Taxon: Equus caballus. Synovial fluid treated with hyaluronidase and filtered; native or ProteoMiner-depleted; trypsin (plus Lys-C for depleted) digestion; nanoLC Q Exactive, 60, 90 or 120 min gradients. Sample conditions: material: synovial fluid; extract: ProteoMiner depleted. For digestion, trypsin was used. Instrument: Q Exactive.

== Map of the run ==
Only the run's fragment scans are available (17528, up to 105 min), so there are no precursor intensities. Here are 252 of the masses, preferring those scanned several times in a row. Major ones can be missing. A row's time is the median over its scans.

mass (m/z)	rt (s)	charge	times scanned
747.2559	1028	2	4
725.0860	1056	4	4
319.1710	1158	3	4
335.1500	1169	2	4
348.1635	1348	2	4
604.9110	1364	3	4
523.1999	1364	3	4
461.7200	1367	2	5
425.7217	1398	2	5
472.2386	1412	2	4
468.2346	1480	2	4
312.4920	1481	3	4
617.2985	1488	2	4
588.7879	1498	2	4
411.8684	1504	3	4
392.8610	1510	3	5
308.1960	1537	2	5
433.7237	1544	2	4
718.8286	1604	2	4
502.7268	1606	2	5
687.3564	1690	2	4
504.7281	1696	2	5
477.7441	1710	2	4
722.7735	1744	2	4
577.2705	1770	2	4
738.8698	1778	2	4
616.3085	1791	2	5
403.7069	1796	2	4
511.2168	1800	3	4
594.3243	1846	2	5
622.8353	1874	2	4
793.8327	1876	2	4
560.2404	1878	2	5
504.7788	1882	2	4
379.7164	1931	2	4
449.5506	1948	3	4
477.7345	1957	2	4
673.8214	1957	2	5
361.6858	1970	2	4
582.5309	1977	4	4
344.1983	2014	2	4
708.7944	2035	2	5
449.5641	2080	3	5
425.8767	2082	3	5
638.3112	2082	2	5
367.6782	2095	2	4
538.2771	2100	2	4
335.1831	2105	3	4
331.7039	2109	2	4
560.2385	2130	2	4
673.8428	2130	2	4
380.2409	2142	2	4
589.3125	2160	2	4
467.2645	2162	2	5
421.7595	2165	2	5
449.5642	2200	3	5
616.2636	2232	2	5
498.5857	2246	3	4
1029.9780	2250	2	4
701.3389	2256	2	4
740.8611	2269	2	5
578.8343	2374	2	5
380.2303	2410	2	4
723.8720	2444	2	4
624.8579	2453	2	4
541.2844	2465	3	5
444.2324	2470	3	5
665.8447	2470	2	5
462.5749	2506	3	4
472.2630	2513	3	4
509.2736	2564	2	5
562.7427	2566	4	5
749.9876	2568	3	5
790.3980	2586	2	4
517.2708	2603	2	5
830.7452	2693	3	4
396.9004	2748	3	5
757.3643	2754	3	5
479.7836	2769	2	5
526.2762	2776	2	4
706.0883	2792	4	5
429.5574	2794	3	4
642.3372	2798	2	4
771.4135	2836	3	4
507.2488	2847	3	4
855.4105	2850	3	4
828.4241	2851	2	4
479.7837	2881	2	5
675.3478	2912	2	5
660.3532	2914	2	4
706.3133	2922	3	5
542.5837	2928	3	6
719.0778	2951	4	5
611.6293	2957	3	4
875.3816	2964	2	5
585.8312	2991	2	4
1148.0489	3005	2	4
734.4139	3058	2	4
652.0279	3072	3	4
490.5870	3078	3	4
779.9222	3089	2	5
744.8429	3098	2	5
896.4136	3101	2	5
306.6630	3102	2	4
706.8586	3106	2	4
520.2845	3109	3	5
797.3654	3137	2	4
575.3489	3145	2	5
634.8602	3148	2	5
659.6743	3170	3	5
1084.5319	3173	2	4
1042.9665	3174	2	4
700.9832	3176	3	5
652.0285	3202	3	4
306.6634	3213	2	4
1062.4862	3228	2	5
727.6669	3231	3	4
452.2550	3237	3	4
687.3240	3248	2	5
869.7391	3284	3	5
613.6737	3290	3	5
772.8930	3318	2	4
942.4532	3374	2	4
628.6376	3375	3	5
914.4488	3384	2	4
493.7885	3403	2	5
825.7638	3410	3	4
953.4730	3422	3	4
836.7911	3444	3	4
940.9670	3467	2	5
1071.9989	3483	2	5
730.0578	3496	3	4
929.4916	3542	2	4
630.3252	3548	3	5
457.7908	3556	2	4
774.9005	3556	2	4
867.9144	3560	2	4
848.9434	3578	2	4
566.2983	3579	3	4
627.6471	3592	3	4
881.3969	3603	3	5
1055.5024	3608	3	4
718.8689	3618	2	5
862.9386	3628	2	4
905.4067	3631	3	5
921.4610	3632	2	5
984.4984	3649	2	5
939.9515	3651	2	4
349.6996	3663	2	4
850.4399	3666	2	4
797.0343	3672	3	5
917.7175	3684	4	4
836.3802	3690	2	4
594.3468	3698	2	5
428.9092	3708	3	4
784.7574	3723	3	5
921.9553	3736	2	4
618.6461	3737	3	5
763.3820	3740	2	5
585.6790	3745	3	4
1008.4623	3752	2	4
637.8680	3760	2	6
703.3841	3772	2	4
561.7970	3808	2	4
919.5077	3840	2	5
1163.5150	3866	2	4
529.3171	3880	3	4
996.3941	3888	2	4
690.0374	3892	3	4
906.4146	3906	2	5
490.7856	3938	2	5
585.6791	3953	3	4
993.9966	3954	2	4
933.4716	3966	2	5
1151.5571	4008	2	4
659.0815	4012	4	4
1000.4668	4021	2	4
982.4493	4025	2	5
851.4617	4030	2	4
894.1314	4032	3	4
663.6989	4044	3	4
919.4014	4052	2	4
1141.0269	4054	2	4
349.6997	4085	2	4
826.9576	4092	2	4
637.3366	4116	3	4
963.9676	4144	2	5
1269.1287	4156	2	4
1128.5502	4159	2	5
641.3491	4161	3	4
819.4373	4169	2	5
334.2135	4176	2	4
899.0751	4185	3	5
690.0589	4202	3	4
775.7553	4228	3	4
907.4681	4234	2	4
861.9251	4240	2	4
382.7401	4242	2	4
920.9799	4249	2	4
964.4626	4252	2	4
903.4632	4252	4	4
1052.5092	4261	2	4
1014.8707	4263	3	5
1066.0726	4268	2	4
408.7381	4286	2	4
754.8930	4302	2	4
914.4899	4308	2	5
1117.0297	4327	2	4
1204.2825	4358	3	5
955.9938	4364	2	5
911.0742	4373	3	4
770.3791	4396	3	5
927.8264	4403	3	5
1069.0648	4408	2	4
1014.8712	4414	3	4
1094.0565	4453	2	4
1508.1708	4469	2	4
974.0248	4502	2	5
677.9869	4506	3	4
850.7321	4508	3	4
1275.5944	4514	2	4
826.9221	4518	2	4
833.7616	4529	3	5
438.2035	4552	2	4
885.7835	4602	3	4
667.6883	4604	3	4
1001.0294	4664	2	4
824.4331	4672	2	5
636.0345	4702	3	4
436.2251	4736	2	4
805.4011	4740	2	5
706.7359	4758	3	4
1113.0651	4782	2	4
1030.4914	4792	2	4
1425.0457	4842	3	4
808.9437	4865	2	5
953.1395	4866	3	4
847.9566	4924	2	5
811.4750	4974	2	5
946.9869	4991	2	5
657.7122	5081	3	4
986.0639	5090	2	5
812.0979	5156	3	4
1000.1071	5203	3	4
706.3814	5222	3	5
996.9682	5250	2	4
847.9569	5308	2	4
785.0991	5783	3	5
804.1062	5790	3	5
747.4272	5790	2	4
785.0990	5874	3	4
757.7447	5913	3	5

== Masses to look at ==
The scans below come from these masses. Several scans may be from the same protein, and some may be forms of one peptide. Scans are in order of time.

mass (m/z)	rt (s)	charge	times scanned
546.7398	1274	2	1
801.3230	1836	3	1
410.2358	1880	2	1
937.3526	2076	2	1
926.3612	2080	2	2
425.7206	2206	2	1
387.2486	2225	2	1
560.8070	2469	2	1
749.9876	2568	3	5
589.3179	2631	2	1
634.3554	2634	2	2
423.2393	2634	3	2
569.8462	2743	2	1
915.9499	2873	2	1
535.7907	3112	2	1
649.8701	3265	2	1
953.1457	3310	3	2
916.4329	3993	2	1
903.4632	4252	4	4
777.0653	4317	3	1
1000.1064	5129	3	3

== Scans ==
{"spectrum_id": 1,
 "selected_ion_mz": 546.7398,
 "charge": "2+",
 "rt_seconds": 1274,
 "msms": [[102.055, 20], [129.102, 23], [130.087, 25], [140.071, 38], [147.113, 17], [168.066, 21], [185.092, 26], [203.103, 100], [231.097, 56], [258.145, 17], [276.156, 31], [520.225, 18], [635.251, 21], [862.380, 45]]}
Identified fragments:
  147.11 y1 +K
  276.16 y2 +E
  520.23 y4 +DE
  635.25 y5 +D
  862.38 y7 +NL
  231.10 b2 +TE
  129.10 y1-H2O
  130.09 y1-NH3
  258.15 y2-H2O
  203.10 a2
  102.06 Imm-E
Top candidate: TENLDDEEK 99%
Source protein: Lymphocyte cytosolic protein 1 (LCP1, A0A5F5Q0H5)

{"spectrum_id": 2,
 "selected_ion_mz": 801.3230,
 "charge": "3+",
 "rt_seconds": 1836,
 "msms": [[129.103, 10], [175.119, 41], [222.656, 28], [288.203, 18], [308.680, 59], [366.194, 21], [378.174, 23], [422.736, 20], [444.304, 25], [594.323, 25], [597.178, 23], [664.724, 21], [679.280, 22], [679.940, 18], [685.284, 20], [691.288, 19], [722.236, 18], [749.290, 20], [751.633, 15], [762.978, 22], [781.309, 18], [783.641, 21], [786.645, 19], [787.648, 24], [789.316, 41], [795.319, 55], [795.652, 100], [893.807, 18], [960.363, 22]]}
Identified fragments:
  175.12 y1 +R
  288.20 y2 +I
  444.30 y3 +R
  222.66 y3²⁺
  308.68 y5²⁺ +GD
  366.19 y6²⁺ +D
  422.74 y7²⁺ +I
  597.18 b5
  664.72 b12²⁺
  722.24 b13²⁺ +D
  893.81 b16²⁺ +DID
  795.32 precursor-H2O³⁺
  795.65 precursor-NH3³⁺
Top candidate: DTDQDGRGDAC[+57.0215]DDDIDGDRIR with a sodium ion in place of a proton (+21.982 Da); the site is not settled 40%
Source protein: Cartilage oligomeric matrix protein (COMP, F6U3D3), if the peptide is right

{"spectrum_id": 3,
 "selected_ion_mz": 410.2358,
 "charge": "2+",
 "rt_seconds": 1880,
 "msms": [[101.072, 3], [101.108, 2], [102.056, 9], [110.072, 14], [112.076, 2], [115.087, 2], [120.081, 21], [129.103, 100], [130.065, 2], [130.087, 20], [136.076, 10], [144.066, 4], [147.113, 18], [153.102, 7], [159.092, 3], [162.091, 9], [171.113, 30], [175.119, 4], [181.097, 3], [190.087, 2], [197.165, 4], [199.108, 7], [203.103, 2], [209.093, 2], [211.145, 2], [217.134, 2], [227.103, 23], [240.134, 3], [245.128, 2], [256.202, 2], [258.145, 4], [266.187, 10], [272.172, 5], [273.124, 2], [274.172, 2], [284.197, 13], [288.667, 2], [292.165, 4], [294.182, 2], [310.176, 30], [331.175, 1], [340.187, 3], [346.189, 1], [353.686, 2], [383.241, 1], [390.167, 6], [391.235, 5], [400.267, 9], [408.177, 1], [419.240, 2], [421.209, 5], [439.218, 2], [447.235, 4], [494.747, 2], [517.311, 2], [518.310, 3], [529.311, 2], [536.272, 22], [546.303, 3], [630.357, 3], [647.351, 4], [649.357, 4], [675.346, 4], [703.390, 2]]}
Identified fragments:
  147.11 y1 +K
  310.18 y2 +Y
  439.22 y3 +E
  536.27 y4 +P
  649.36 y5 +L
  171.11 b2 +VA
  284.20 b3 +L
  129.10 y1-H2O
  130.09 y1-NH3
  292.17 y2-H2O
  421.21 y3-H2O
  153.10 b2-H2O
  266.19 b3-H2O
  256.20 a3
  340.19 internal LPE
  390.17 internal PEY
  101.11 Imm-K
  102.06 Imm-E
  136.08 Imm-Y
Top candidate: VALPEYK 98%
Source protein: Dynein axonemal heavy chain 11 (DNAH11, F6V3Q8)

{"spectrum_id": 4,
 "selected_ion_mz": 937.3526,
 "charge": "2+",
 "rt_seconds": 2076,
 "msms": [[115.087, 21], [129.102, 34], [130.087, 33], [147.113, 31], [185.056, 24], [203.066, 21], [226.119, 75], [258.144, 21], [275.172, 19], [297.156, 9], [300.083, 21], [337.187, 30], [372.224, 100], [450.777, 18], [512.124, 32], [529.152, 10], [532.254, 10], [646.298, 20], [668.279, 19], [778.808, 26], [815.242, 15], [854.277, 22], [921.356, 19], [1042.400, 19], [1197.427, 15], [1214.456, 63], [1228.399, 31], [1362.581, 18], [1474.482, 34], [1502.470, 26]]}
Identified fragments:
  147.11 y1 +K
  275.17 y2 +Q
  372.22 y3 +P
  532.25 y4 +C[+57.0215]
  646.30 y5 +N
  921.36 y7 +C[+57.0215]D
  1362.58 y12
  203.07 b2 +DS
  512.12 b5 +D[+21.9819]GD
  854.28 b9
  1228.40 b12 +VC[+57.0215]D
  1502.47 b14 +NC[+57.0215]
  129.10 y1-H2O
  130.09 y1-NH3
  258.14 y2-NH3
  185.06 b2-H2O
  1474.48 a14
  226.12 internal PQ
Top candidate: DSDGDGIGDVC[+57.0215]DNC[+57.0215]PQK plus a sodium ion in place of a proton (+21.982 Da), site not determined 90%
Source protein: Cartilage oligomeric matrix protein (COMP, F6U3D3)

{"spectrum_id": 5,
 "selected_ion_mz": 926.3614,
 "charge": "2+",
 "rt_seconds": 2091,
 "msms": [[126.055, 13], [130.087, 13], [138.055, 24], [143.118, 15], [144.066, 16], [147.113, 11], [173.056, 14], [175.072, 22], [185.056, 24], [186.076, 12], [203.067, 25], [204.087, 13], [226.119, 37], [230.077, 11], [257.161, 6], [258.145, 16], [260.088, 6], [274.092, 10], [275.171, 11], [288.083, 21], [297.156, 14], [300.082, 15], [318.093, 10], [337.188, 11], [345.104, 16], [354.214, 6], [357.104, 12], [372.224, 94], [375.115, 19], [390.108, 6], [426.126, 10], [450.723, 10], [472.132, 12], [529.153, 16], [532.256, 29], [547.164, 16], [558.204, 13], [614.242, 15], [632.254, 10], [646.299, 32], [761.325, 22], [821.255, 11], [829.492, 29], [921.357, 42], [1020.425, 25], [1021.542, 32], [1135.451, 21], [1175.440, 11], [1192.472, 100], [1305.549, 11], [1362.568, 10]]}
Relative to scan 4, this peptide measures about 21.98 Da lighter. Shared peaks include that scan's b2, y1, y2, y3, y4, y5, y7 and y12.
Identified fragments:
  147.11 y1 +K
  275.17 y2 +Q
  372.22 y3 +P
  532.26 y4 +C[+57.0215]
  646.30 y5 +N
  761.33 y6 +D
  921.36 y7 +C[+57.0215]
  1020.43 y8 +V
  1135.45 y9 +D
  1192.47 y10 +G
  1305.55 y11 +I
  1362.57 y12 +G
  203.07 b2 +DS
  318.09 b3 +D
  375.12 b4 +G
  547.16 b6 +DG
  130.09 y1-NH3
  257.16 y2-H2O
  258.15 y2-NH3
  354.21 y3-H2O
  1175.44 y10-NH3
  185.06 b2-H2O
  300.08 b3-H2O
  357.10 b4-H2O
  472.13 b5-H2O
  529.15 b6-H2O
  175.07 a2
  173.06 internal DG
  226.12 internal PQ
  230.08 internal DN
  260.09 internal SDG
  288.08 internal DGD
  345.10 internal DGDG
  390.11 internal C[+57.0215]DN
Top candidate: DSDGDGIGDVC[+57.0215]DNC[+57.0215]PQK 99%
Source protein: Cartilage oligomeric matrix protein (COMP, F6U3D3)

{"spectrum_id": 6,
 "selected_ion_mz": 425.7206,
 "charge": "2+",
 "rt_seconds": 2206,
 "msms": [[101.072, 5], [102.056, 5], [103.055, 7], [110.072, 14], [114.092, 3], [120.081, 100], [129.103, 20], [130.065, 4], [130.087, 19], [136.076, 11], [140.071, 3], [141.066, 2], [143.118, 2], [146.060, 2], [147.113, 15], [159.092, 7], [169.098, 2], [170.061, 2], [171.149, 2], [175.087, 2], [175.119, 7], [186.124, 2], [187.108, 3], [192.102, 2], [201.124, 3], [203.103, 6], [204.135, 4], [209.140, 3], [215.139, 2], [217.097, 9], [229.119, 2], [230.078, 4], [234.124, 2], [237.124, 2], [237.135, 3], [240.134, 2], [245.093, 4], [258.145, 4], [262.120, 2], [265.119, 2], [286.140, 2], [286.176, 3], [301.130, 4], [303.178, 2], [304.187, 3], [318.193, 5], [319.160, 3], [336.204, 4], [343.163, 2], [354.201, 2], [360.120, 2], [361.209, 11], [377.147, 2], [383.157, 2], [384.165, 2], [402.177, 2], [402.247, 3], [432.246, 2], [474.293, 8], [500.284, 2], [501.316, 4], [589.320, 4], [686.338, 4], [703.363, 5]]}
Identified fragments: -
Top candidate: unknown

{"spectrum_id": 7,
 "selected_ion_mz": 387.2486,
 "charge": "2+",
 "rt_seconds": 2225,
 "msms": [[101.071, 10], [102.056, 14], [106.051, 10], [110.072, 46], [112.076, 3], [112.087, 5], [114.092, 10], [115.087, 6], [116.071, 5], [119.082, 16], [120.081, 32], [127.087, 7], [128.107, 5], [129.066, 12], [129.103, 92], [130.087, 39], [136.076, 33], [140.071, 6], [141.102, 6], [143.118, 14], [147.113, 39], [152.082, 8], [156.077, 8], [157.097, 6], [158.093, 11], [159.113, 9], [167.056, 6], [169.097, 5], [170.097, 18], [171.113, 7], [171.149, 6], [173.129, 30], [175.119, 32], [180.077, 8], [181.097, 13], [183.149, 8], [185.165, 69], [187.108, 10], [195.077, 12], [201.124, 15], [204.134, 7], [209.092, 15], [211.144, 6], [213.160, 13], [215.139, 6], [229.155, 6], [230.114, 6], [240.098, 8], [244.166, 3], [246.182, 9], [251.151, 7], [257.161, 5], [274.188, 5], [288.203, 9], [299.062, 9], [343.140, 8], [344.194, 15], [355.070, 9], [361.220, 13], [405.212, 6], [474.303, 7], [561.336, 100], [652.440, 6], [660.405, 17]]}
Identified fragments:
  175.12 y1 +R
  274.19 y2 +V
  361.22 y3 +S
  474.30 y4 +I
  561.34 y5 +S
  660.41 y6 +V
  213.16 b2 +LV
  158.09 y1-NH3
  257.16 y2-NH3
  344.19 y3-NH3
  185.17 a2
  112.09 Imm-R-NH3
Top candidate: LVSISVR 99%
Source protein: Sushi domain containing 5 (SUSD5, A0A9L0R1M5)

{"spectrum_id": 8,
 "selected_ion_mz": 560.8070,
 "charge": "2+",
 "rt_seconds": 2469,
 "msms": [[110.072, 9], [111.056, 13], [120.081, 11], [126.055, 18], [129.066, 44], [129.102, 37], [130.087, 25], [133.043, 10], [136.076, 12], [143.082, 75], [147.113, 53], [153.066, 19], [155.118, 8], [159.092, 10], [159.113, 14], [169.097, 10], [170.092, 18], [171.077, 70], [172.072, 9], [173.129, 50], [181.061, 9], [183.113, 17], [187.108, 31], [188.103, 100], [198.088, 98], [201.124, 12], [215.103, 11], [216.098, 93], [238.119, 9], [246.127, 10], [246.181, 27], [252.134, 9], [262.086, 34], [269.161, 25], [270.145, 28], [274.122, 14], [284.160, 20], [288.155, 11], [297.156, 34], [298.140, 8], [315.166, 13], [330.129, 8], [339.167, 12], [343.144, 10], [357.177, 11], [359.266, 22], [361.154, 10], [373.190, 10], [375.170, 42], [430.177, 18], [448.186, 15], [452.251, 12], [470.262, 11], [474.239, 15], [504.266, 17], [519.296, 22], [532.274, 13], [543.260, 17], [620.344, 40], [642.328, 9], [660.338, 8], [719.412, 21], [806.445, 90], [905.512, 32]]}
Identified fragments:
  147.11 y1 +K
  246.18 y2 +V
  359.27 y3 +L
  519.30 y4 +C[+57.0215]
  620.34 y5 +T
  719.41 y6 +V
  806.45 y7 +S
  905.51 y8 +V
  216.10 b2 +NT
  315.17 b3 +V
  129.10 y1-H2O
  130.09 y1-NH3
  198.09 b2-H2O
  297.16 b3-H2O
  298.14 b3-NH3
  188.10 a2
  159.11 internal VS-CO
  169.10 internal VS-H2O
  173.13 internal TV-CO
  183.11 internal TV-H2O
  187.11 internal VS
  201.12 internal TV
  246.13 internal C[+57.0215]L-CO
  262.09 internal TC[+57.0215]
  270.15 internal TVS-H2O
  274.12 internal C[+57.0215]L
  288.16 internal TVS
  343.14 internal VTC[+57.0215]-H2O
  361.15 internal VTC[+57.0215]
  373.19 internal C[+57.0215]LV
  375.17 internal TC[+57.0215]L
  448.19 internal SVTC[+57.0215]
  474.24 internal VTC[+57.0215]L
  133.04 Imm-C(cam)
Top candidate: NTVSVTC[+57.0215]LVK 99%
Source protein: Immunoglobulin heavy constant mu (IGHM, H9GZQ9)

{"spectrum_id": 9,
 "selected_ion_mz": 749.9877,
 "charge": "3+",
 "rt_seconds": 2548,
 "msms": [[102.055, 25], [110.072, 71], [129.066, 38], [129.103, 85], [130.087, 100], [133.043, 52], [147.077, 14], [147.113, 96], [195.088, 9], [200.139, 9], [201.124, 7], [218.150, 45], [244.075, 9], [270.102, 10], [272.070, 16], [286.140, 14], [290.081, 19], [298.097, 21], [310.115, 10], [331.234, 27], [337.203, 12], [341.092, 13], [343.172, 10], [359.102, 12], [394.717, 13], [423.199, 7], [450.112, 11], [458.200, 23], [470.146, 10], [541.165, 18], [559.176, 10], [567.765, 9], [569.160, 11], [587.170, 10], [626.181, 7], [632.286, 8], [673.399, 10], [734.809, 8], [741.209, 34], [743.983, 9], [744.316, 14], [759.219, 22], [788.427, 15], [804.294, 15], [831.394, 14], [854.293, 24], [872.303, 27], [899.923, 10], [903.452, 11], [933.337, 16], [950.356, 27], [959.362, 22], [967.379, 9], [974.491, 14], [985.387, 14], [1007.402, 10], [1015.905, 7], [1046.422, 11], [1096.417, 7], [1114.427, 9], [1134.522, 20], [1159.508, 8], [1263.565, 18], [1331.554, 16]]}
Identified fragments:
  147.11 y1 +K
  218.15 y2 +A
  331.23 y3 +L
  673.40 y6 +RAD
  337.20 y6²⁺
  788.43 y7 +D
  394.72 y7²⁺
  903.45 y8 +D
  974.49 y9 +A
  1134.52 y10 +C[+57.0215]
  567.77 y10²⁺
  1263.57 y11 +E
  632.29 y11²⁺
  831.39 y15²⁺
  899.92 y16²⁺ +H
  290.08 b2 +EC[+57.0215]
  450.11 b3 +C[+57.0215]
  587.17 b4 +H
  759.22 b6 +GD
  872.30 b7 +L
  985.39 b8 +L
  1114.43 b9 +E
  959.36 b16²⁺
  1015.91 b17²⁺ +L
  129.10 y1-H2O
  130.09 y1-NH3
  200.14 y2-H2O
  201.12 y2-NH3
  272.07 b2-H2O
  569.16 b4-H2O
  626.18 b5-H2O
  741.21 b6-H2O
  854.29 b7-H2O
  967.38 b8-H2O
  1096.42 b9-H2O
  950.36 b16-H2O²⁺
  102.06 a1
  559.18 a4
  743.98 precursor-H2O³⁺
  744.32 precursor-NH3³⁺
  195.09 internal HG
  270.10 internal C[+57.0215]H-CO
  286.14 internal GDL
  298.10 internal C[+57.0215]H
  310.12 internal HGD
  343.17 internal DRA
  423.20 internal HGDL
  458.20 internal ADDR
  470.15 internal C[+57.0215]HGD
  110.07 Imm-H
  133.04 Imm-C(cam)
Top candidate: EC[+57.0215]C[+57.0215]HGDLLEC[+57.0215]ADDRADLAK 99%
Source protein: Albumin (ALB, P35747)

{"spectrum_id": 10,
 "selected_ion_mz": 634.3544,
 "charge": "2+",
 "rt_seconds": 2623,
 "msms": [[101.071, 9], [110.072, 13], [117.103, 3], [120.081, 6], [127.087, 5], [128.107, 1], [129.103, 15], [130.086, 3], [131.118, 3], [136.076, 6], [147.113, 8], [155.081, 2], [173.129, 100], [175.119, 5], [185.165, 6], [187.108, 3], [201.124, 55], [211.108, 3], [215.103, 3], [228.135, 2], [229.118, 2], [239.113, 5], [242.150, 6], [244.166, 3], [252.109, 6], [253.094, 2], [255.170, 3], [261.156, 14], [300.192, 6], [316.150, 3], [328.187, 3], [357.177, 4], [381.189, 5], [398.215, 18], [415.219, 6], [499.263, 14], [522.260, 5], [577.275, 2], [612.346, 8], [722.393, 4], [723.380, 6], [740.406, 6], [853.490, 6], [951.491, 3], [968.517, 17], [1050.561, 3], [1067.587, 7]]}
Identified fragments:
  147.11 y1 +K
  261.16 y2 +N
  398.22 y3 +H
  499.26 y4 +T
  612.35 y5 +L
  740.41 y6 +Q
  853.49 y7 +L
  968.52 y8 +D
  1067.59 y9 +V
  201.12 b2 +SL
  300.19 b3 +V
  415.22 b4 +D
  129.10 y1-H2O
  130.09 y1-NH3
  381.19 y3-NH3
  722.39 y6-H2O
  723.38 y6-NH3
  951.49 y8-NH3
  1050.56 y9-NH3
  173.13 a2
  187.11 internal VD-CO
  215.10 internal VD
  229.12 internal DL
  239.11 internal TH
  242.15 internal LQ
  252.11 internal HN
  328.19 internal LVD
  357.18 internal DLQ
  101.07 Imm-Q
  110.07 Imm-H
Top candidate: SLVDLQLTHNK 99%
Source protein: Lumican (LUM, A0A9L0T021)

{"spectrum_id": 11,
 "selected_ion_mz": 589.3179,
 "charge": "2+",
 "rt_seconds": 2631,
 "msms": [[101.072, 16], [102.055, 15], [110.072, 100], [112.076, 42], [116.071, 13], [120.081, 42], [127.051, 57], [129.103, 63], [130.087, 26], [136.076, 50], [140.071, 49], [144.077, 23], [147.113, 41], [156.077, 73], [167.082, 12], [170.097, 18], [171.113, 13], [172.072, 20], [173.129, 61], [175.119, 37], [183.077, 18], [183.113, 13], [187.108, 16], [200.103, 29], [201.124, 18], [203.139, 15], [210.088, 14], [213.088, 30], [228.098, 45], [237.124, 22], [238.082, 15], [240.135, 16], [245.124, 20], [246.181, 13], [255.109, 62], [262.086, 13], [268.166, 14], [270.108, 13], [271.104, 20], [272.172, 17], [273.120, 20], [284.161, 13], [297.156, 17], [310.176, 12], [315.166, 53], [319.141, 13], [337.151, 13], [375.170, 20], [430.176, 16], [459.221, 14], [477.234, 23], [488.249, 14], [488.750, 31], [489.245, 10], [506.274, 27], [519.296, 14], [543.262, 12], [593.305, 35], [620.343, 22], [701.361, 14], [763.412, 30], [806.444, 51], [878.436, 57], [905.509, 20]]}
Compared with scan 8, this peptide measures about 57.02 Da heavier. The peaks in common include that scan's y1, y2, y4, y5, y7 and y8. Moved by the same mass: scan 8's b2 to 273.12.
Identified fragments:
  147.11 y1 +K
  246.18 y2 +V
  519.30 y4 +C[+57.0215]L
  620.34 y5 +T
  806.44 y7 +SV
  905.51 y8 +V
  172.07 b1 +[+57.0215]-N
  273.12 b2 +T
  459.22 b4 +VS
  129.10 y1-H2O
  130.09 y1-NH3
  255.11 b2-H2O
  144.08 a1
  245.12 a2
Top candidate: [+57.0215]-NTVSVTC[+57.0215]LVK 90%
Source protein: Immunoglobulin heavy constant mu (IGHM, H9GZQ9)

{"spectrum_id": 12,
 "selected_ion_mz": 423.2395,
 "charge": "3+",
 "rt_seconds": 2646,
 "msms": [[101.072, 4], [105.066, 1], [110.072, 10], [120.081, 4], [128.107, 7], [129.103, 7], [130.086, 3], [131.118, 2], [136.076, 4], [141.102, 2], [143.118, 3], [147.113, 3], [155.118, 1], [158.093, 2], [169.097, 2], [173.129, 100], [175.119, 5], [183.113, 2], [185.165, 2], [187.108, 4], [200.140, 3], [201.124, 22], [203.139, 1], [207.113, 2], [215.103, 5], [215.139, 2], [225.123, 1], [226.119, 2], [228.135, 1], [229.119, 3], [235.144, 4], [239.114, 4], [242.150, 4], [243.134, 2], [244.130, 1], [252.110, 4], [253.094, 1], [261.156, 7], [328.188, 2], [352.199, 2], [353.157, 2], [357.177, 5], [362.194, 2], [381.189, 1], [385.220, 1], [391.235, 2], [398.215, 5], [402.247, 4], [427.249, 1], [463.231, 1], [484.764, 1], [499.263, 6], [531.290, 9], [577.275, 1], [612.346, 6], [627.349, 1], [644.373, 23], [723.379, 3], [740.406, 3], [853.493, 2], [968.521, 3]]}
Same neutral mass as scan 10, at another charge and at about the same time. Recurring here: scan 10's y1, y2, y3, y4, y5, y6, y7 and y8.
Identified fragments:
  147.11 y1 +K
  261.16 y2 +N
  398.22 y3 +H
  499.26 y4 +T
  612.35 y5 +L
  740.41 y6 +Q
  853.49 y7 +L
  427.25 y7²⁺
  968.52 y8 +D
  484.76 y8²⁺
  201.12 b2 +SL
  129.10 y1-H2O
  130.09 y1-NH3
  244.13 y2-NH3
  381.19 y3-NH3
  723.38 y6-NH3
  362.19 y6-NH3²⁺
  183.11 b2-H2O
  173.13 a2
  187.11 internal VD-CO
  215.10 internal VD
  215.14 internal LT
  229.12 internal DL
  239.11 internal TH
  242.15 internal LQ
  252.11 internal HN
  328.19 internal LVD
  352.20 internal LTH
  353.16 internal THN
  357.18 internal DLQ
  101.07 Imm-Q
  110.07 Imm-H
Top candidate: SLVDLQLTHNK 99%
Source protein: Lumican (LUM, A0A9L0T021)

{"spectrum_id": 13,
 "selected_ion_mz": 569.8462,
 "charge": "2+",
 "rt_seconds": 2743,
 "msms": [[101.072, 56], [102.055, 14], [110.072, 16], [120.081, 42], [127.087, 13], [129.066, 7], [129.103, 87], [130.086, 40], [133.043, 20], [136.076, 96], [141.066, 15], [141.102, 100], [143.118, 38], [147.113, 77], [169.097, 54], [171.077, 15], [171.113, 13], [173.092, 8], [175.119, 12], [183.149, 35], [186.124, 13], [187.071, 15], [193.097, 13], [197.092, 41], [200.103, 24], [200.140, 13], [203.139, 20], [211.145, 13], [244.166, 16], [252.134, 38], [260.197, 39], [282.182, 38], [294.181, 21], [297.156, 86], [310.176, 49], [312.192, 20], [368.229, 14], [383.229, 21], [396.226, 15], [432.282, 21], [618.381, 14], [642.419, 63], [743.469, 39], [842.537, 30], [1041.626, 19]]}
Identified fragments:
  147.11 y1 +K
  260.20 y2 +L
  432.28 y4 +TA
  642.42 y6 +PL
  743.47 y7 +T
  842.54 y8 +V
  1041.63 y10 +AQ
  169.10 b2 +PA
  297.16 b3 +Q
  396.23 b4 +V
  129.10 y1-H2O
  130.09 y1-NH3
  141.10 a2
  368.23 a4
  173.09 internal TA
  183.15 internal PL-CO
  200.10 internal AQ
  211.15 internal PL
  294.18 internal TPL-H2O
  312.19 internal TPL
  383.23 internal PLTA
  101.07 Imm-Q
Top candidate: PAQVTPLTALK 99%
Source protein: 10-formyltetrahydrofolate dehydrogenase (ALDH1L1, H9H007)

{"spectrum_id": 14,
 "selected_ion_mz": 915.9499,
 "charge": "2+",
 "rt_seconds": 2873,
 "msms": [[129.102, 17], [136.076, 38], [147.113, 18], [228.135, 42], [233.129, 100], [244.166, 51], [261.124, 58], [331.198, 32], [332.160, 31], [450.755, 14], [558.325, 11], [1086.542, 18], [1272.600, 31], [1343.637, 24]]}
Identified fragments:
  147.11 y1 +K
  244.17 y2 +P
  331.20 y3 +S
  558.33 y5 +NL
  1086.54 y10
  1272.60 y12 +GE
  1343.64 y13 +A
  228.14 b2 +LN
  129.10 y1-H2O
  233.13 internal PY-CO
  261.12 internal PY
  332.16 internal PYA
  136.08 Imm-Y
Top candidate: LNPYAGEDGLQDNLSPK 99%
Source protein: Plexin domain containing 1 (PLXDC1, A0A9L0RZB0)

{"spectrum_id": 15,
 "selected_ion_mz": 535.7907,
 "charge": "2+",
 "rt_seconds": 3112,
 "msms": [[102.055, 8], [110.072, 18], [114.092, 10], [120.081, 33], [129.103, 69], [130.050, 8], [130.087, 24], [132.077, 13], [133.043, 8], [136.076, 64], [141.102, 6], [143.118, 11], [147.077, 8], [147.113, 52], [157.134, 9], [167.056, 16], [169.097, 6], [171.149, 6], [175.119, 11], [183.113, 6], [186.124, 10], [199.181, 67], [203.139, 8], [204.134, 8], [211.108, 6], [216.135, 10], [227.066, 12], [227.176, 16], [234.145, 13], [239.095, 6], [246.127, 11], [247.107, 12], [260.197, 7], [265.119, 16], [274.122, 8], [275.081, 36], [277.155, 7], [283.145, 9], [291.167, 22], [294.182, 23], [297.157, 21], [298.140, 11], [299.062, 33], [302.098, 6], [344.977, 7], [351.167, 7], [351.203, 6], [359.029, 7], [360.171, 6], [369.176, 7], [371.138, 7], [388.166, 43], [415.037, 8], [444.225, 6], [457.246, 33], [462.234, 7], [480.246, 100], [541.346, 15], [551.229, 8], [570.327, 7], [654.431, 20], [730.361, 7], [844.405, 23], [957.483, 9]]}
Identified fragments:
  147.11 y1 +K
  294.18 y2 +F
  457.25 y3 +Y
  570.33 y4 +I
  730.36 y5 +C[+57.0215]
  844.41 y6 +N
  957.48 y7 +L
  227.18 b2 +IL
  129.10 y1-H2O
  130.09 y1-NH3
  277.16 y2-NH3
  199.18 a2
  388.17 internal LNC[+57.0215]
  551.23 internal NC[+57.0215]IY
  120.08 Imm-F
  133.04 Imm-C(cam)
  136.08 Imm-Y
Top candidate: ILNC[+57.0215]IYFK 99%
Source protein: Serpin family D member 1 (SERPIND1, F7BM31)

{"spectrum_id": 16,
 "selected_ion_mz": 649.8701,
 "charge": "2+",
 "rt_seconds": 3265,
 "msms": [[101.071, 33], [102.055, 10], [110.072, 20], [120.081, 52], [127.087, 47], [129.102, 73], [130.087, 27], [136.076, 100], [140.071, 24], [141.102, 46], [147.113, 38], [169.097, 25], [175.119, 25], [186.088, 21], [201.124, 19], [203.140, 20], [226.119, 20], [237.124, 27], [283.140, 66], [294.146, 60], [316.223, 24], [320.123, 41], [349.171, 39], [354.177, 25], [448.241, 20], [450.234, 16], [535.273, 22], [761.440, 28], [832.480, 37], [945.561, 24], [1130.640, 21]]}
Identified fragments:
  147.11 y1 +K
  349.17 y3 +SD
  448.24 y4 +V
  535.27 y5 +S
  761.44 y7 +LL
  832.48 y8 +A
  945.56 y9 +L
  1130.64 y11 +GQ
  169.10 b2 +AP
  226.12 b3 +G
  354.18 b4 +Q
  129.10 y1-H2O
  130.09 y1-NH3
  450.23 b5-NH3
  141.10 a2
  283.14 internal PGQ
  101.07 Imm-Q
Top candidate: APGQLALLSVSDK 99%
Source protein: Bifunctional purine biosynthesis protein ATIC (ATIC, F7C555)

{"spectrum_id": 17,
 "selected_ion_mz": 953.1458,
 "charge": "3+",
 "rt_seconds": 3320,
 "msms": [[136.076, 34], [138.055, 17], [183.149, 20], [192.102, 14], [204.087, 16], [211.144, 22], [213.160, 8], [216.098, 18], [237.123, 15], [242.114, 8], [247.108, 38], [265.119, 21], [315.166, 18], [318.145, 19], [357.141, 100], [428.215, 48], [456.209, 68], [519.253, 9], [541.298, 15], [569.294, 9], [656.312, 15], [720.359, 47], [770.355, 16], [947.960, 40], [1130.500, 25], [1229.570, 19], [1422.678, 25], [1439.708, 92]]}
Identified fragments:
  519.25 y5
  656.31 y6 +H
  770.36 y7 +N
  1130.50 y10 +C[+57.0215]TV
  1229.57 y11 +V
  1439.71 y13 +PL
  720.36 y13²⁺
  947.96 y18²⁺
  265.12 b2 +YT
  1422.68 y13-NH3
  247.11 b2-H2O
  318.15 b3-H2O
  237.12 a2
  183.15 internal LP-CO
  211.14 internal LP
  213.16 internal VL
  216.10 internal SQ
  242.11 internal PSG
  315.17 internal SQV
  357.14 internal PSGD
  456.21 internal PSGDV
  136.08 Imm-Y
Top candidate: YTASSQVLLPSGDVPLVC[+57.0215]TVNHSNGNK 90%
Source protein: Ig mu chain C region (IGHM, A0A3Q2H908)

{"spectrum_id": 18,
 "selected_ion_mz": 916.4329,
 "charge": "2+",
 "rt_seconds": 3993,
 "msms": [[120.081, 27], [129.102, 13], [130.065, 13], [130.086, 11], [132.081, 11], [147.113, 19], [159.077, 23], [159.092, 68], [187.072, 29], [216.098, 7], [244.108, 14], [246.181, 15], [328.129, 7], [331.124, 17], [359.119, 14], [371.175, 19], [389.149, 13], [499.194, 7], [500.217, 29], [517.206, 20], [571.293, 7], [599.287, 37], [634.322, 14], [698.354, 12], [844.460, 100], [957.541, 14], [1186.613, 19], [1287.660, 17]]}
Identified fragments:
  147.11 y1 +K
  246.18 y2 +V
  634.32 y5 +C[+57.0215]EV
  844.46 y7 +PL
  957.54 y8 +I
  1186.61 y10 +ND
  1287.66 y11 +T
  187.07 b2 +DA
  359.12 b4 +DG
  129.10 y1-H2O
  130.09 y1-NH3
  159.08 a2
  331.12 a4
  216.10 internal TN
  244.11 internal GW
  371.18 internal PLC[+57.0215]
  389.15 internal C[+57.0215]EV
  500.22 internal PLC[+57.0215]E
  517.21 internal WTND
  599.29 internal PLC[+57.0215]EV
  698.35 internal PLC[+57.0215]EVV
  159.09 Imm-W
Top candidate: DADGWTNDIPLC[+57.0215]EVVK 99%
Source protein: Complement factor H (CFH, F7E3H8)

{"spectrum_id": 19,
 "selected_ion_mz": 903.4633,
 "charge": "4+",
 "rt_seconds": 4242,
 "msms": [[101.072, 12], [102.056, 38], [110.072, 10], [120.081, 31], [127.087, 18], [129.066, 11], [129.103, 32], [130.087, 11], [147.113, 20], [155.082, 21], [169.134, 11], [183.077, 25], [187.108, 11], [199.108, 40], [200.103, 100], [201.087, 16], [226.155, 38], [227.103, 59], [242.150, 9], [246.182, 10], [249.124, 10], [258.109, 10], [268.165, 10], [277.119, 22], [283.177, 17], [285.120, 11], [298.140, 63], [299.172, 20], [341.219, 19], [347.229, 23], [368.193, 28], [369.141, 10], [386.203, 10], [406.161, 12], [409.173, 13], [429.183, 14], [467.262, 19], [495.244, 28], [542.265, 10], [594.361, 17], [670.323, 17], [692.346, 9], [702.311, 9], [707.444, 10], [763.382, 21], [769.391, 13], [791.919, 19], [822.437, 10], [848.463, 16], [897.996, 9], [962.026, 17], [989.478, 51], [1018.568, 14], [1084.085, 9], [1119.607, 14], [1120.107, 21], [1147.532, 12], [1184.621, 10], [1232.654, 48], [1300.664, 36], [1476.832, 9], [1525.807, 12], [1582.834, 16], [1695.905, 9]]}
Identified fragments:
  147.11 y1 +K
  246.18 y2 +V
  347.23 y3 +T
  692.35 y6 +TED
  763.38 y7 +A
  989.48 y9 +PE
  495.24 y9²⁺
  1300.66 y12 +PTL
  1525.81 y14 +PK
  1582.83 y15 +G
  791.92 y15²⁺
  1695.91 y16 +L
  848.46 y16²⁺
  898.00 y17²⁺ +V
  962.03 y18²⁺ +Q
  1018.57 y19²⁺ +L
  1084.09 y20²⁺ +M
  1119.61 y21²⁺ +A
  1232.65 y23²⁺ +PE
  200.10 b2 +AQ
  299.17 b3 +V
  386.20 b4 +S
  1147.53 b11
  129.10 y1-H2O
  130.09 y1-NH3
  183.08 b2-NH3
  368.19 b4-H2O
  467.26 b5-H2O
  127.09 internal GP-CO
  129.07 internal GA
  155.08 internal GP
  187.11 internal VS
  199.11 internal PT
  201.09 internal AE
  226.16 internal PK
  227.10 internal EP
  242.15 internal LQ
  249.12 internal FE-CO
  258.11 internal EGA
  268.17 internal LGP
  277.12 internal FE
  283.18 internal GPK
  298.14 internal AEP
  341.22 internal LQV
  406.16 internal FEE
  429.18 internal PEAM
  542.27 internal PEAML
  670.32 internal PEAMLQ
  101.07 Imm-Q
  102.06 Imm-E
  120.08 Imm-F
  1120.11 y21²⁺ M+1
Top candidate: AQVSVFEEGAEPEAMLQVLGPKPTLPEATEDTVK 99%
Source protein: Gelsolin (GSN, Q28372)

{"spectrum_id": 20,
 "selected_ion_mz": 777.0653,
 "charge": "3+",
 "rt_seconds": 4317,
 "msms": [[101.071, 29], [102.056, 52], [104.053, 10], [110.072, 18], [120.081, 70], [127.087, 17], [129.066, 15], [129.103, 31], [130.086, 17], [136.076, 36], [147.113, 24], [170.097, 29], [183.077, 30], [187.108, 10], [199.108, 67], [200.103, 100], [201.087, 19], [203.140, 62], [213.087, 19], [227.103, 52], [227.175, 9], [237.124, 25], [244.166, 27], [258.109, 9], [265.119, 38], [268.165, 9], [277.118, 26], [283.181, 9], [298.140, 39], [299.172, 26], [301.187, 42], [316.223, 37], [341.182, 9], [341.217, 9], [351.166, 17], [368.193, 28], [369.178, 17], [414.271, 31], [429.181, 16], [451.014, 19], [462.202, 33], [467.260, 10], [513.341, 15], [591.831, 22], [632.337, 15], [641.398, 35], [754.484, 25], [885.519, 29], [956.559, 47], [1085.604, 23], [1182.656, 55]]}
Relative to scan 19, the neutral mass is about 1281.65 Da lighter. Shared peaks include that scan's b2, b3 and y1. Shifted by that mass, divided by the ion's charge: scan 19's y15 to 301.19 (y3 here), y23²⁺ to 591.83 (y11²⁺ here).
Identified fragments:
  147.11 y1 +K
  244.17 y2 +P
  301.19 y3 +G
  414.27 y4 +L
  513.34 y5 +V
  641.40 y6 +Q
  754.48 y7 +L
  885.52 y8 +M
  956.56 y9 +A
  1085.60 y10 +E
  1182.66 y11 +P
  591.83 y11²⁺
  200.10 b2 +AQ
  299.17 b3 +V
  632.34 b6 +SVF
  129.10 y1-H2O
  130.09 y1-NH3
  183.08 b2-NH3
  368.19 b4-H2O
  369.18 b4-NH3
  467.26 b5-H2O
  129.07 internal GA
  187.11 internal VS
  199.11 internal EP-CO
  201.09 internal AE
  227.10 internal EP
  258.11 internal EGA
  268.17 internal LGP
  277.12 internal FE
  298.14 internal AEP
  341.22 internal LQV
  429.18 internal PEAM
  101.07 Imm-Q
  102.06 Imm-E
  104.05 Imm-M
  120.08 Imm-F
Top candidate: AQVSVFEEGAEPEAMLQVLGPK 99%
Source protein: Gelsolin (GSN, Q28372)

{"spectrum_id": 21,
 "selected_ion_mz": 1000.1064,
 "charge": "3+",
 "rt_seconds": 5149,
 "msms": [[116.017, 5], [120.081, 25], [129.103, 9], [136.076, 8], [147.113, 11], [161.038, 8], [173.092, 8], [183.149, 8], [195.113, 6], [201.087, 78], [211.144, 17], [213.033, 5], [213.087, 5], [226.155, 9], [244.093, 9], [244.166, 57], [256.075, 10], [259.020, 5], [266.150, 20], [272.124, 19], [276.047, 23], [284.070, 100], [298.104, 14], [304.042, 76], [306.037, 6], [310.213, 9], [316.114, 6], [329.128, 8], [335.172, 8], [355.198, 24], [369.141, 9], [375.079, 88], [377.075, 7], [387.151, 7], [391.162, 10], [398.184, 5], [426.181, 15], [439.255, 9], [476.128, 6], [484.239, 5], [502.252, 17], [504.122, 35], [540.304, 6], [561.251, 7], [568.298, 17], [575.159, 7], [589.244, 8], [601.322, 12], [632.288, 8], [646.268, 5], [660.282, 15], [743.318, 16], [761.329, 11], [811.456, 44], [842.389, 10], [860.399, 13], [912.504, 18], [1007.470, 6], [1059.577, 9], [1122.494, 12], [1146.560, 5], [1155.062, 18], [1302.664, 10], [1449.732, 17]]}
Identified fragments: -
Top candidate: unknown

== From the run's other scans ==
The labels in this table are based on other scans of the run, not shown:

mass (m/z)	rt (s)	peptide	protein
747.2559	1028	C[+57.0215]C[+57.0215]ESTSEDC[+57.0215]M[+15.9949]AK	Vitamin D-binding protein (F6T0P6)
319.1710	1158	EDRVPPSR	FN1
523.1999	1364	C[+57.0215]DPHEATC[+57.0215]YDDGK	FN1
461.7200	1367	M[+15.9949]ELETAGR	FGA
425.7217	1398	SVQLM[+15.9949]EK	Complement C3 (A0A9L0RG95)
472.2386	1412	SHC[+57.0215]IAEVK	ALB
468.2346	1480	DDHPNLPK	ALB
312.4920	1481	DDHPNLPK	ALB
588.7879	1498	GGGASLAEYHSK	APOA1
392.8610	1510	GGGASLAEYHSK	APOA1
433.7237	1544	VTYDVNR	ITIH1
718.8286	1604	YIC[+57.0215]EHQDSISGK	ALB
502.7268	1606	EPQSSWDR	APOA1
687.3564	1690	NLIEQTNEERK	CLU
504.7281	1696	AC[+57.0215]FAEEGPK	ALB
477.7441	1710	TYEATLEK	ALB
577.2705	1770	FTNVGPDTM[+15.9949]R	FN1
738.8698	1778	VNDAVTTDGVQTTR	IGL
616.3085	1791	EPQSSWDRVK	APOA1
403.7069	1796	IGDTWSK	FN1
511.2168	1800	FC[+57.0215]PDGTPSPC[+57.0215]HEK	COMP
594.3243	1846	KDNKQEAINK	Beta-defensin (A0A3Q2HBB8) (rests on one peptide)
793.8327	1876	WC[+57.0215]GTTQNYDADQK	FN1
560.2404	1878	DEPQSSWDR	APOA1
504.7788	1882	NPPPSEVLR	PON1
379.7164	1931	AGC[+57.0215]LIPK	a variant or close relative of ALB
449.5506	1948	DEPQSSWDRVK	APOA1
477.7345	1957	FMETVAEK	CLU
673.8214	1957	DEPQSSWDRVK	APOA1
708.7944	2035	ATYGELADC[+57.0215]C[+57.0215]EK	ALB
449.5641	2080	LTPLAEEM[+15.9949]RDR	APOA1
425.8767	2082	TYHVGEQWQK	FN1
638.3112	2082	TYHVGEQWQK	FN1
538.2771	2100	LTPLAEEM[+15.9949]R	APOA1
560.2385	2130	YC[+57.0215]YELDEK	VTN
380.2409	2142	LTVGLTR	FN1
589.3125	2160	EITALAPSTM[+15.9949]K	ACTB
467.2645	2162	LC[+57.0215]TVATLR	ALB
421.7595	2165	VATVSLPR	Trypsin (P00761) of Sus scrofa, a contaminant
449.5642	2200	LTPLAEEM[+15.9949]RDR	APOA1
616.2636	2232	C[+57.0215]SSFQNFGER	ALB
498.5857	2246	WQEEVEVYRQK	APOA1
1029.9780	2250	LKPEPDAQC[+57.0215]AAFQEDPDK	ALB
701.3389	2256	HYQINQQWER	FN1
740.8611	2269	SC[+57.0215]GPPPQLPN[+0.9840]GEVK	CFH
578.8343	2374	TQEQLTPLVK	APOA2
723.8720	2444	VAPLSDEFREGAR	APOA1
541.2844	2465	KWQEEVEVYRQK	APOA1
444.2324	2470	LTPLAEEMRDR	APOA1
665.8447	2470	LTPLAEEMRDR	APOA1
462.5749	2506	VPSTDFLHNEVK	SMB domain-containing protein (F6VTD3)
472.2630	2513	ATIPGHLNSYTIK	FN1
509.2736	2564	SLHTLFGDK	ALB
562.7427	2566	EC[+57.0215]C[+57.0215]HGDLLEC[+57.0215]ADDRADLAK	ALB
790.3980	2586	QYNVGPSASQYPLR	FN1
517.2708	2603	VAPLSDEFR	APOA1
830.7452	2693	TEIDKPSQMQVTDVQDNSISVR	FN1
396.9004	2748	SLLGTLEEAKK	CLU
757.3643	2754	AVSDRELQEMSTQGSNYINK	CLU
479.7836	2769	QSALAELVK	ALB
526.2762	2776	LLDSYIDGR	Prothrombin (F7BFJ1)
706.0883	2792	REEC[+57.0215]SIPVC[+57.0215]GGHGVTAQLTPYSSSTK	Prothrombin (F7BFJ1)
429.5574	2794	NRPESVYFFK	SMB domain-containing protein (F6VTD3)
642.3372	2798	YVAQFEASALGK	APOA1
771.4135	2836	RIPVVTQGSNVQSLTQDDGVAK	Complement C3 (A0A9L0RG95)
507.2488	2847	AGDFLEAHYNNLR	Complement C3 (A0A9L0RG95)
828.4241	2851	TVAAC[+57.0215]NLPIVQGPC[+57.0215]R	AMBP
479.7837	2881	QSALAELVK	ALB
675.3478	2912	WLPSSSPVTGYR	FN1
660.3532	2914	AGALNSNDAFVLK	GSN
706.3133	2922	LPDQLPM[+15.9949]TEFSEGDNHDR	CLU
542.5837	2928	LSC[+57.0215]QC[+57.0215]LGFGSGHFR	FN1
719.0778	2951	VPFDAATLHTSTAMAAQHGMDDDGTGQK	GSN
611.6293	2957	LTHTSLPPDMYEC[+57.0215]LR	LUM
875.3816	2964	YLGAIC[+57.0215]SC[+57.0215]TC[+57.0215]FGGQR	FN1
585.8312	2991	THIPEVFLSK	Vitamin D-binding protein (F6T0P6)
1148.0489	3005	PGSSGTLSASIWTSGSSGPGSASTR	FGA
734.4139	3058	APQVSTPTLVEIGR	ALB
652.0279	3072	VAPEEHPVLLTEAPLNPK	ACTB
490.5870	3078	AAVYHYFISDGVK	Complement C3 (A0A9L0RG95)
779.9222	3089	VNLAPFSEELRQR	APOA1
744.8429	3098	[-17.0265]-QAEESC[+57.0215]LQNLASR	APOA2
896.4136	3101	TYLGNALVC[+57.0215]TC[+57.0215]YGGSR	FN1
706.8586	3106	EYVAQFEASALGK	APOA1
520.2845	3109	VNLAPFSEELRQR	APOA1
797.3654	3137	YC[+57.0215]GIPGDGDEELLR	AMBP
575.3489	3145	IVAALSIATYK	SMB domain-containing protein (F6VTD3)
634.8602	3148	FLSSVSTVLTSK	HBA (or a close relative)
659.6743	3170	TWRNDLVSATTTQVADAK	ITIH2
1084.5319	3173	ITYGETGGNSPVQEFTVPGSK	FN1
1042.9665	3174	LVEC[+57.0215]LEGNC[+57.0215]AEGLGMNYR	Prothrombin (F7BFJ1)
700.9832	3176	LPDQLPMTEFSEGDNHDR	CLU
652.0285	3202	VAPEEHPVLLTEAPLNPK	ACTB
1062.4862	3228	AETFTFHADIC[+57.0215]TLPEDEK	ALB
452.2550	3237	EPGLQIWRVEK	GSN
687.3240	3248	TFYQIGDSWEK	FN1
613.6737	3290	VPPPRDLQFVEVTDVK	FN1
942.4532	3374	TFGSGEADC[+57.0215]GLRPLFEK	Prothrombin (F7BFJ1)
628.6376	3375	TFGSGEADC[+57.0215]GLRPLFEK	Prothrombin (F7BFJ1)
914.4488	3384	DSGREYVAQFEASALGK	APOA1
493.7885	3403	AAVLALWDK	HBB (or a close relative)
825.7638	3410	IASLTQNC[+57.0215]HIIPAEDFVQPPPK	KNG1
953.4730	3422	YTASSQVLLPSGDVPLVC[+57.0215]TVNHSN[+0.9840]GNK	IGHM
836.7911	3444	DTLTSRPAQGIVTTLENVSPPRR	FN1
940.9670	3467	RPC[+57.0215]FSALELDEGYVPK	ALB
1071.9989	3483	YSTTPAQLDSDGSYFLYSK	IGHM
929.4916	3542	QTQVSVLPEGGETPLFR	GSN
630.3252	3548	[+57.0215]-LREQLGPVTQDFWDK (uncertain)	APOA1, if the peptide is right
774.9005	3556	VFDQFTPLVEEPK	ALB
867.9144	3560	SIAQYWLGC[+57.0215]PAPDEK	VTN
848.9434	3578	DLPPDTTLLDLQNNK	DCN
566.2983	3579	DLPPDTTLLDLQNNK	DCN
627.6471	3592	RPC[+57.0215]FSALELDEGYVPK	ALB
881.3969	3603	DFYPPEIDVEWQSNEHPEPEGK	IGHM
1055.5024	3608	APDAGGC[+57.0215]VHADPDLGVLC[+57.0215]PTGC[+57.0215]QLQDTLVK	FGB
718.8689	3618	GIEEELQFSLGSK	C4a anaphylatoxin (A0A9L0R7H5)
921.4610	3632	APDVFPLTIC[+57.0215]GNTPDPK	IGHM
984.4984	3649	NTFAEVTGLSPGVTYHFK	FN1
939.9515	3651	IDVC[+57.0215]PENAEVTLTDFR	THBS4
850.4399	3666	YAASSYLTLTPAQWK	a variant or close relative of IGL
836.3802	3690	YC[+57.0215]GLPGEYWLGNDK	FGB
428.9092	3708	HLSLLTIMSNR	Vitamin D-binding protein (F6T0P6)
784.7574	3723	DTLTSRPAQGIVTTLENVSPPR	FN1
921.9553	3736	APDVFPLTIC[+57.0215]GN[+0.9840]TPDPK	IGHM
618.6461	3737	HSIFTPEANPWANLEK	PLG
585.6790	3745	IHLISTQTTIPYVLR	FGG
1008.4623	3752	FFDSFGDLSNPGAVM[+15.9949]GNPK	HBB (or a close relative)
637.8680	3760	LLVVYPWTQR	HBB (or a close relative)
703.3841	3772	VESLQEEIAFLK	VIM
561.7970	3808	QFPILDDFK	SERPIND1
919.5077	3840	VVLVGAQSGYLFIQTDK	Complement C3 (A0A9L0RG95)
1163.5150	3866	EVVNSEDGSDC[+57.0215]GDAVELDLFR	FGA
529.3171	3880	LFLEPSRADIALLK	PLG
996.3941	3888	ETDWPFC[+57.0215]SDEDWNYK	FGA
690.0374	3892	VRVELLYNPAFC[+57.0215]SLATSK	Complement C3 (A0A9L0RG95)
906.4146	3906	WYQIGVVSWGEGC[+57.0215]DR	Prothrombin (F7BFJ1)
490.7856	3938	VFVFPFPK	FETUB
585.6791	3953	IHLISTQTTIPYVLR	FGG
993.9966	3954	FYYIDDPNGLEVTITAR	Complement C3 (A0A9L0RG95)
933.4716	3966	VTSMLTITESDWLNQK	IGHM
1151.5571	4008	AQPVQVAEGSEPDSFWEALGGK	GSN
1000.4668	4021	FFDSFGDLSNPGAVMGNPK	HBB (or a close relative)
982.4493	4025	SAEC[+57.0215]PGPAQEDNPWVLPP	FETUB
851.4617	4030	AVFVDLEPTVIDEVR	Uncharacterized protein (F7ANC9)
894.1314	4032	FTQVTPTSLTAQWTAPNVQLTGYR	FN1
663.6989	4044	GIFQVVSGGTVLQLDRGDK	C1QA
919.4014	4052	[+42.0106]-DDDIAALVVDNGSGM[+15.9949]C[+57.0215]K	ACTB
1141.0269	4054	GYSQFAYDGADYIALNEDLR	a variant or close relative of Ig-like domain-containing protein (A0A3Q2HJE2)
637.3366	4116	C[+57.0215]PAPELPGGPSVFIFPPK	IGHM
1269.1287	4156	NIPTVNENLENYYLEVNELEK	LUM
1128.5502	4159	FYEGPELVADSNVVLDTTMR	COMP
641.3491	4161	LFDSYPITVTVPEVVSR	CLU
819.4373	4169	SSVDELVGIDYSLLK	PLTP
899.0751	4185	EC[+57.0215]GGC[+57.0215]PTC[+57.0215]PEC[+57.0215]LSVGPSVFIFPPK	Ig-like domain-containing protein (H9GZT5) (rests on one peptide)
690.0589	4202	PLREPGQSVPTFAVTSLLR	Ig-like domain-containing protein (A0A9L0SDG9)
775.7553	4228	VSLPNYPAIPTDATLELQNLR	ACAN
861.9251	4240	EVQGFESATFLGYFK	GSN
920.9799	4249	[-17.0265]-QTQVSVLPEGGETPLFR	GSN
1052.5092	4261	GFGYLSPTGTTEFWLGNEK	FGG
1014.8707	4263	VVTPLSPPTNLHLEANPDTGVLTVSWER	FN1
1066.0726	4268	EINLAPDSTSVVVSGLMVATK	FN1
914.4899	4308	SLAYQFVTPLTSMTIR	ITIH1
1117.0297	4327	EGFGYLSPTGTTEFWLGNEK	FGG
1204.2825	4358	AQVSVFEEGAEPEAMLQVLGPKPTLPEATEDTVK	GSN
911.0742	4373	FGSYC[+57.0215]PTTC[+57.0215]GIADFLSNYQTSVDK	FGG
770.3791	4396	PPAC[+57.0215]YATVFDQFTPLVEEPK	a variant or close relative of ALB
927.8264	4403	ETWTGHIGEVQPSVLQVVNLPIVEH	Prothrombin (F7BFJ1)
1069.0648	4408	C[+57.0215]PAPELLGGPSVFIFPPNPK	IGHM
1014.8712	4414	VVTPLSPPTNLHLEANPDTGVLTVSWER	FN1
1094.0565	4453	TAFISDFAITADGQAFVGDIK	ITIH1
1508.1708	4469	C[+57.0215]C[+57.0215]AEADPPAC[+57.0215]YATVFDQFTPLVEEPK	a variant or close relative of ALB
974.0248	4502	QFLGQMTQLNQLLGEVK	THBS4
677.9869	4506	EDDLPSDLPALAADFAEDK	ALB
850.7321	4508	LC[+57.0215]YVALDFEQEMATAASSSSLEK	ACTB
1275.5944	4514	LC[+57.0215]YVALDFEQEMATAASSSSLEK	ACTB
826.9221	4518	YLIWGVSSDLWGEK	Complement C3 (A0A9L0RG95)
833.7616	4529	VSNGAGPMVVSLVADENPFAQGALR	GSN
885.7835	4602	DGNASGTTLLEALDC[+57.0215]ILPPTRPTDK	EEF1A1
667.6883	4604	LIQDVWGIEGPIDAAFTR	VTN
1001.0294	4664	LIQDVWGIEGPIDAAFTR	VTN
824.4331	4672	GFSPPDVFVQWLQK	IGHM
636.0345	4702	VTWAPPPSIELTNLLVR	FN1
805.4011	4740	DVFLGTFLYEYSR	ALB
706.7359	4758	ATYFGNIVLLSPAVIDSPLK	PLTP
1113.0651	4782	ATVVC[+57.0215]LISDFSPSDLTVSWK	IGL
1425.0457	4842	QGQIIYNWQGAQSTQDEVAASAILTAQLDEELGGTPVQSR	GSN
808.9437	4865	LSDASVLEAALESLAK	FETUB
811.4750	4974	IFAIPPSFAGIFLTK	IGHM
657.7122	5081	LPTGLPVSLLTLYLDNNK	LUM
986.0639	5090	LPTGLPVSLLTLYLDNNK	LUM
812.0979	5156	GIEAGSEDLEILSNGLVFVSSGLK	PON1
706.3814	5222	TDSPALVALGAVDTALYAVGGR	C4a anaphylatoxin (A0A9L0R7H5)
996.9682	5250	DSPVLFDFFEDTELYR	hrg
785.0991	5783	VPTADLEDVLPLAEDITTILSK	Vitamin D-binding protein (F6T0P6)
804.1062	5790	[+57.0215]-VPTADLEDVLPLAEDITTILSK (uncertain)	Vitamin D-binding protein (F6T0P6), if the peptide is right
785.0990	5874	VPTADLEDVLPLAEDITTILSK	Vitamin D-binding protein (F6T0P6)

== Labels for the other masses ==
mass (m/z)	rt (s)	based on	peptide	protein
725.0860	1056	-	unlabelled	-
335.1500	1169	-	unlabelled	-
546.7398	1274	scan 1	TENLDDEEK	LCP1
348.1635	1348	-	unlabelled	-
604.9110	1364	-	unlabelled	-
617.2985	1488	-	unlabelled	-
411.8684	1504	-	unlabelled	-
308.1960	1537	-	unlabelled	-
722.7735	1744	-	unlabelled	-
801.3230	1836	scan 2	DTDQDGRGDAC[+57.0215]DDDIDGDRIR with a sodium ion in place of a proton (+21.982 Da) (unlocalised) (only a guess)	COMP, if the peptide is right
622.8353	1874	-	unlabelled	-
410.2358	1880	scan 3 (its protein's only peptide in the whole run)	VALPEYK	DNAH11 (rests on one peptide)
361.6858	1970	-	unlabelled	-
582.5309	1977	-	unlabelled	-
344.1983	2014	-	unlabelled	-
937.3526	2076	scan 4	DSDGDGIGDVC[+57.0215]DNC[+57.0215]PQK with a sodium ion in place of a proton (+21.982 Da); the site is not settled	COMP
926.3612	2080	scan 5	DSDGDGIGDVC[+57.0215]DNC[+57.0215]PQK	COMP
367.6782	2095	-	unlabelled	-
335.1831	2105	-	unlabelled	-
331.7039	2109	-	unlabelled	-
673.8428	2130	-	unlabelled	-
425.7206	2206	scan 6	unlabelled	-
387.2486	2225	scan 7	LVSISVR	SUSD5
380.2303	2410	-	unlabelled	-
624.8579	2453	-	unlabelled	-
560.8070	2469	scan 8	NTVSVTC[+57.0215]LVK	IGHM
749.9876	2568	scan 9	EC[+57.0215]C[+57.0215]HGDLLEC[+57.0215]ADDRADLAK	ALB
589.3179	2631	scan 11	[+57.0215]-NTVSVTC[+57.0215]LVK	IGHM
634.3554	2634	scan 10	SLVDLQLTHNK	LUM
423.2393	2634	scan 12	SLVDLQLTHNK	LUM
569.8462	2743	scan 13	PAQVTPLTALK	ALDH1L1
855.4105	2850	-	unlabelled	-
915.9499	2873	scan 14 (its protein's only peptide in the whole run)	LNPYAGEDGLQDNLSPK	PLXDC1 (rests on one peptide)
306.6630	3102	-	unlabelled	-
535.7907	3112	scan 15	ILNC[+57.0215]IYFK	SERPIND1
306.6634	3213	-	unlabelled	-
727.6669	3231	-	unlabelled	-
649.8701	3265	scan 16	APGQLALLSVSDK	ATIC
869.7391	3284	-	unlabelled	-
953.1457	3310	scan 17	YTASSQVLLPSGDVPLVC[+57.0215]TVNHSNGNK	IGHM
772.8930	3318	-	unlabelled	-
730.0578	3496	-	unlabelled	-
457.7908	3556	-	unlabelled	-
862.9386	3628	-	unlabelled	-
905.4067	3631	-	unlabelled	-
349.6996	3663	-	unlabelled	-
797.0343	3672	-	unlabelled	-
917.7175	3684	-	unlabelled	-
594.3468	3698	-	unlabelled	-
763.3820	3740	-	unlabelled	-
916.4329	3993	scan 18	DADGWTNDIPLC[+57.0215]EVVK	CFH
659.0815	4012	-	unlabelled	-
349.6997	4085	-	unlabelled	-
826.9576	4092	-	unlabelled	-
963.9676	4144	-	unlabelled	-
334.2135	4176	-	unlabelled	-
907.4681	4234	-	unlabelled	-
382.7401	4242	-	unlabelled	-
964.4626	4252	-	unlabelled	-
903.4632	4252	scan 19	AQVSVFEEGAEPEAMLQVLGPKPTLPEATEDTVK	GSN
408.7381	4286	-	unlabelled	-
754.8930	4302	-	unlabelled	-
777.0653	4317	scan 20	AQVSVFEEGAEPEAMLQVLGPK	GSN
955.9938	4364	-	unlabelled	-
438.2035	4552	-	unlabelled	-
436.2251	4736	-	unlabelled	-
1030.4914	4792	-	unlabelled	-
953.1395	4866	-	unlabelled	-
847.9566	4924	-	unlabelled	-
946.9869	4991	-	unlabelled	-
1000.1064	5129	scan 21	unlabelled	-
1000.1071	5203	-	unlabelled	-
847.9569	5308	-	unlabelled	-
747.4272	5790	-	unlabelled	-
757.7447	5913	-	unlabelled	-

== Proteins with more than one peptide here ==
- Scans 19 and 20: 2 peptides of Gelsolin (GSN, Q28372). These scans cover residues 205-238 of its 731 residues.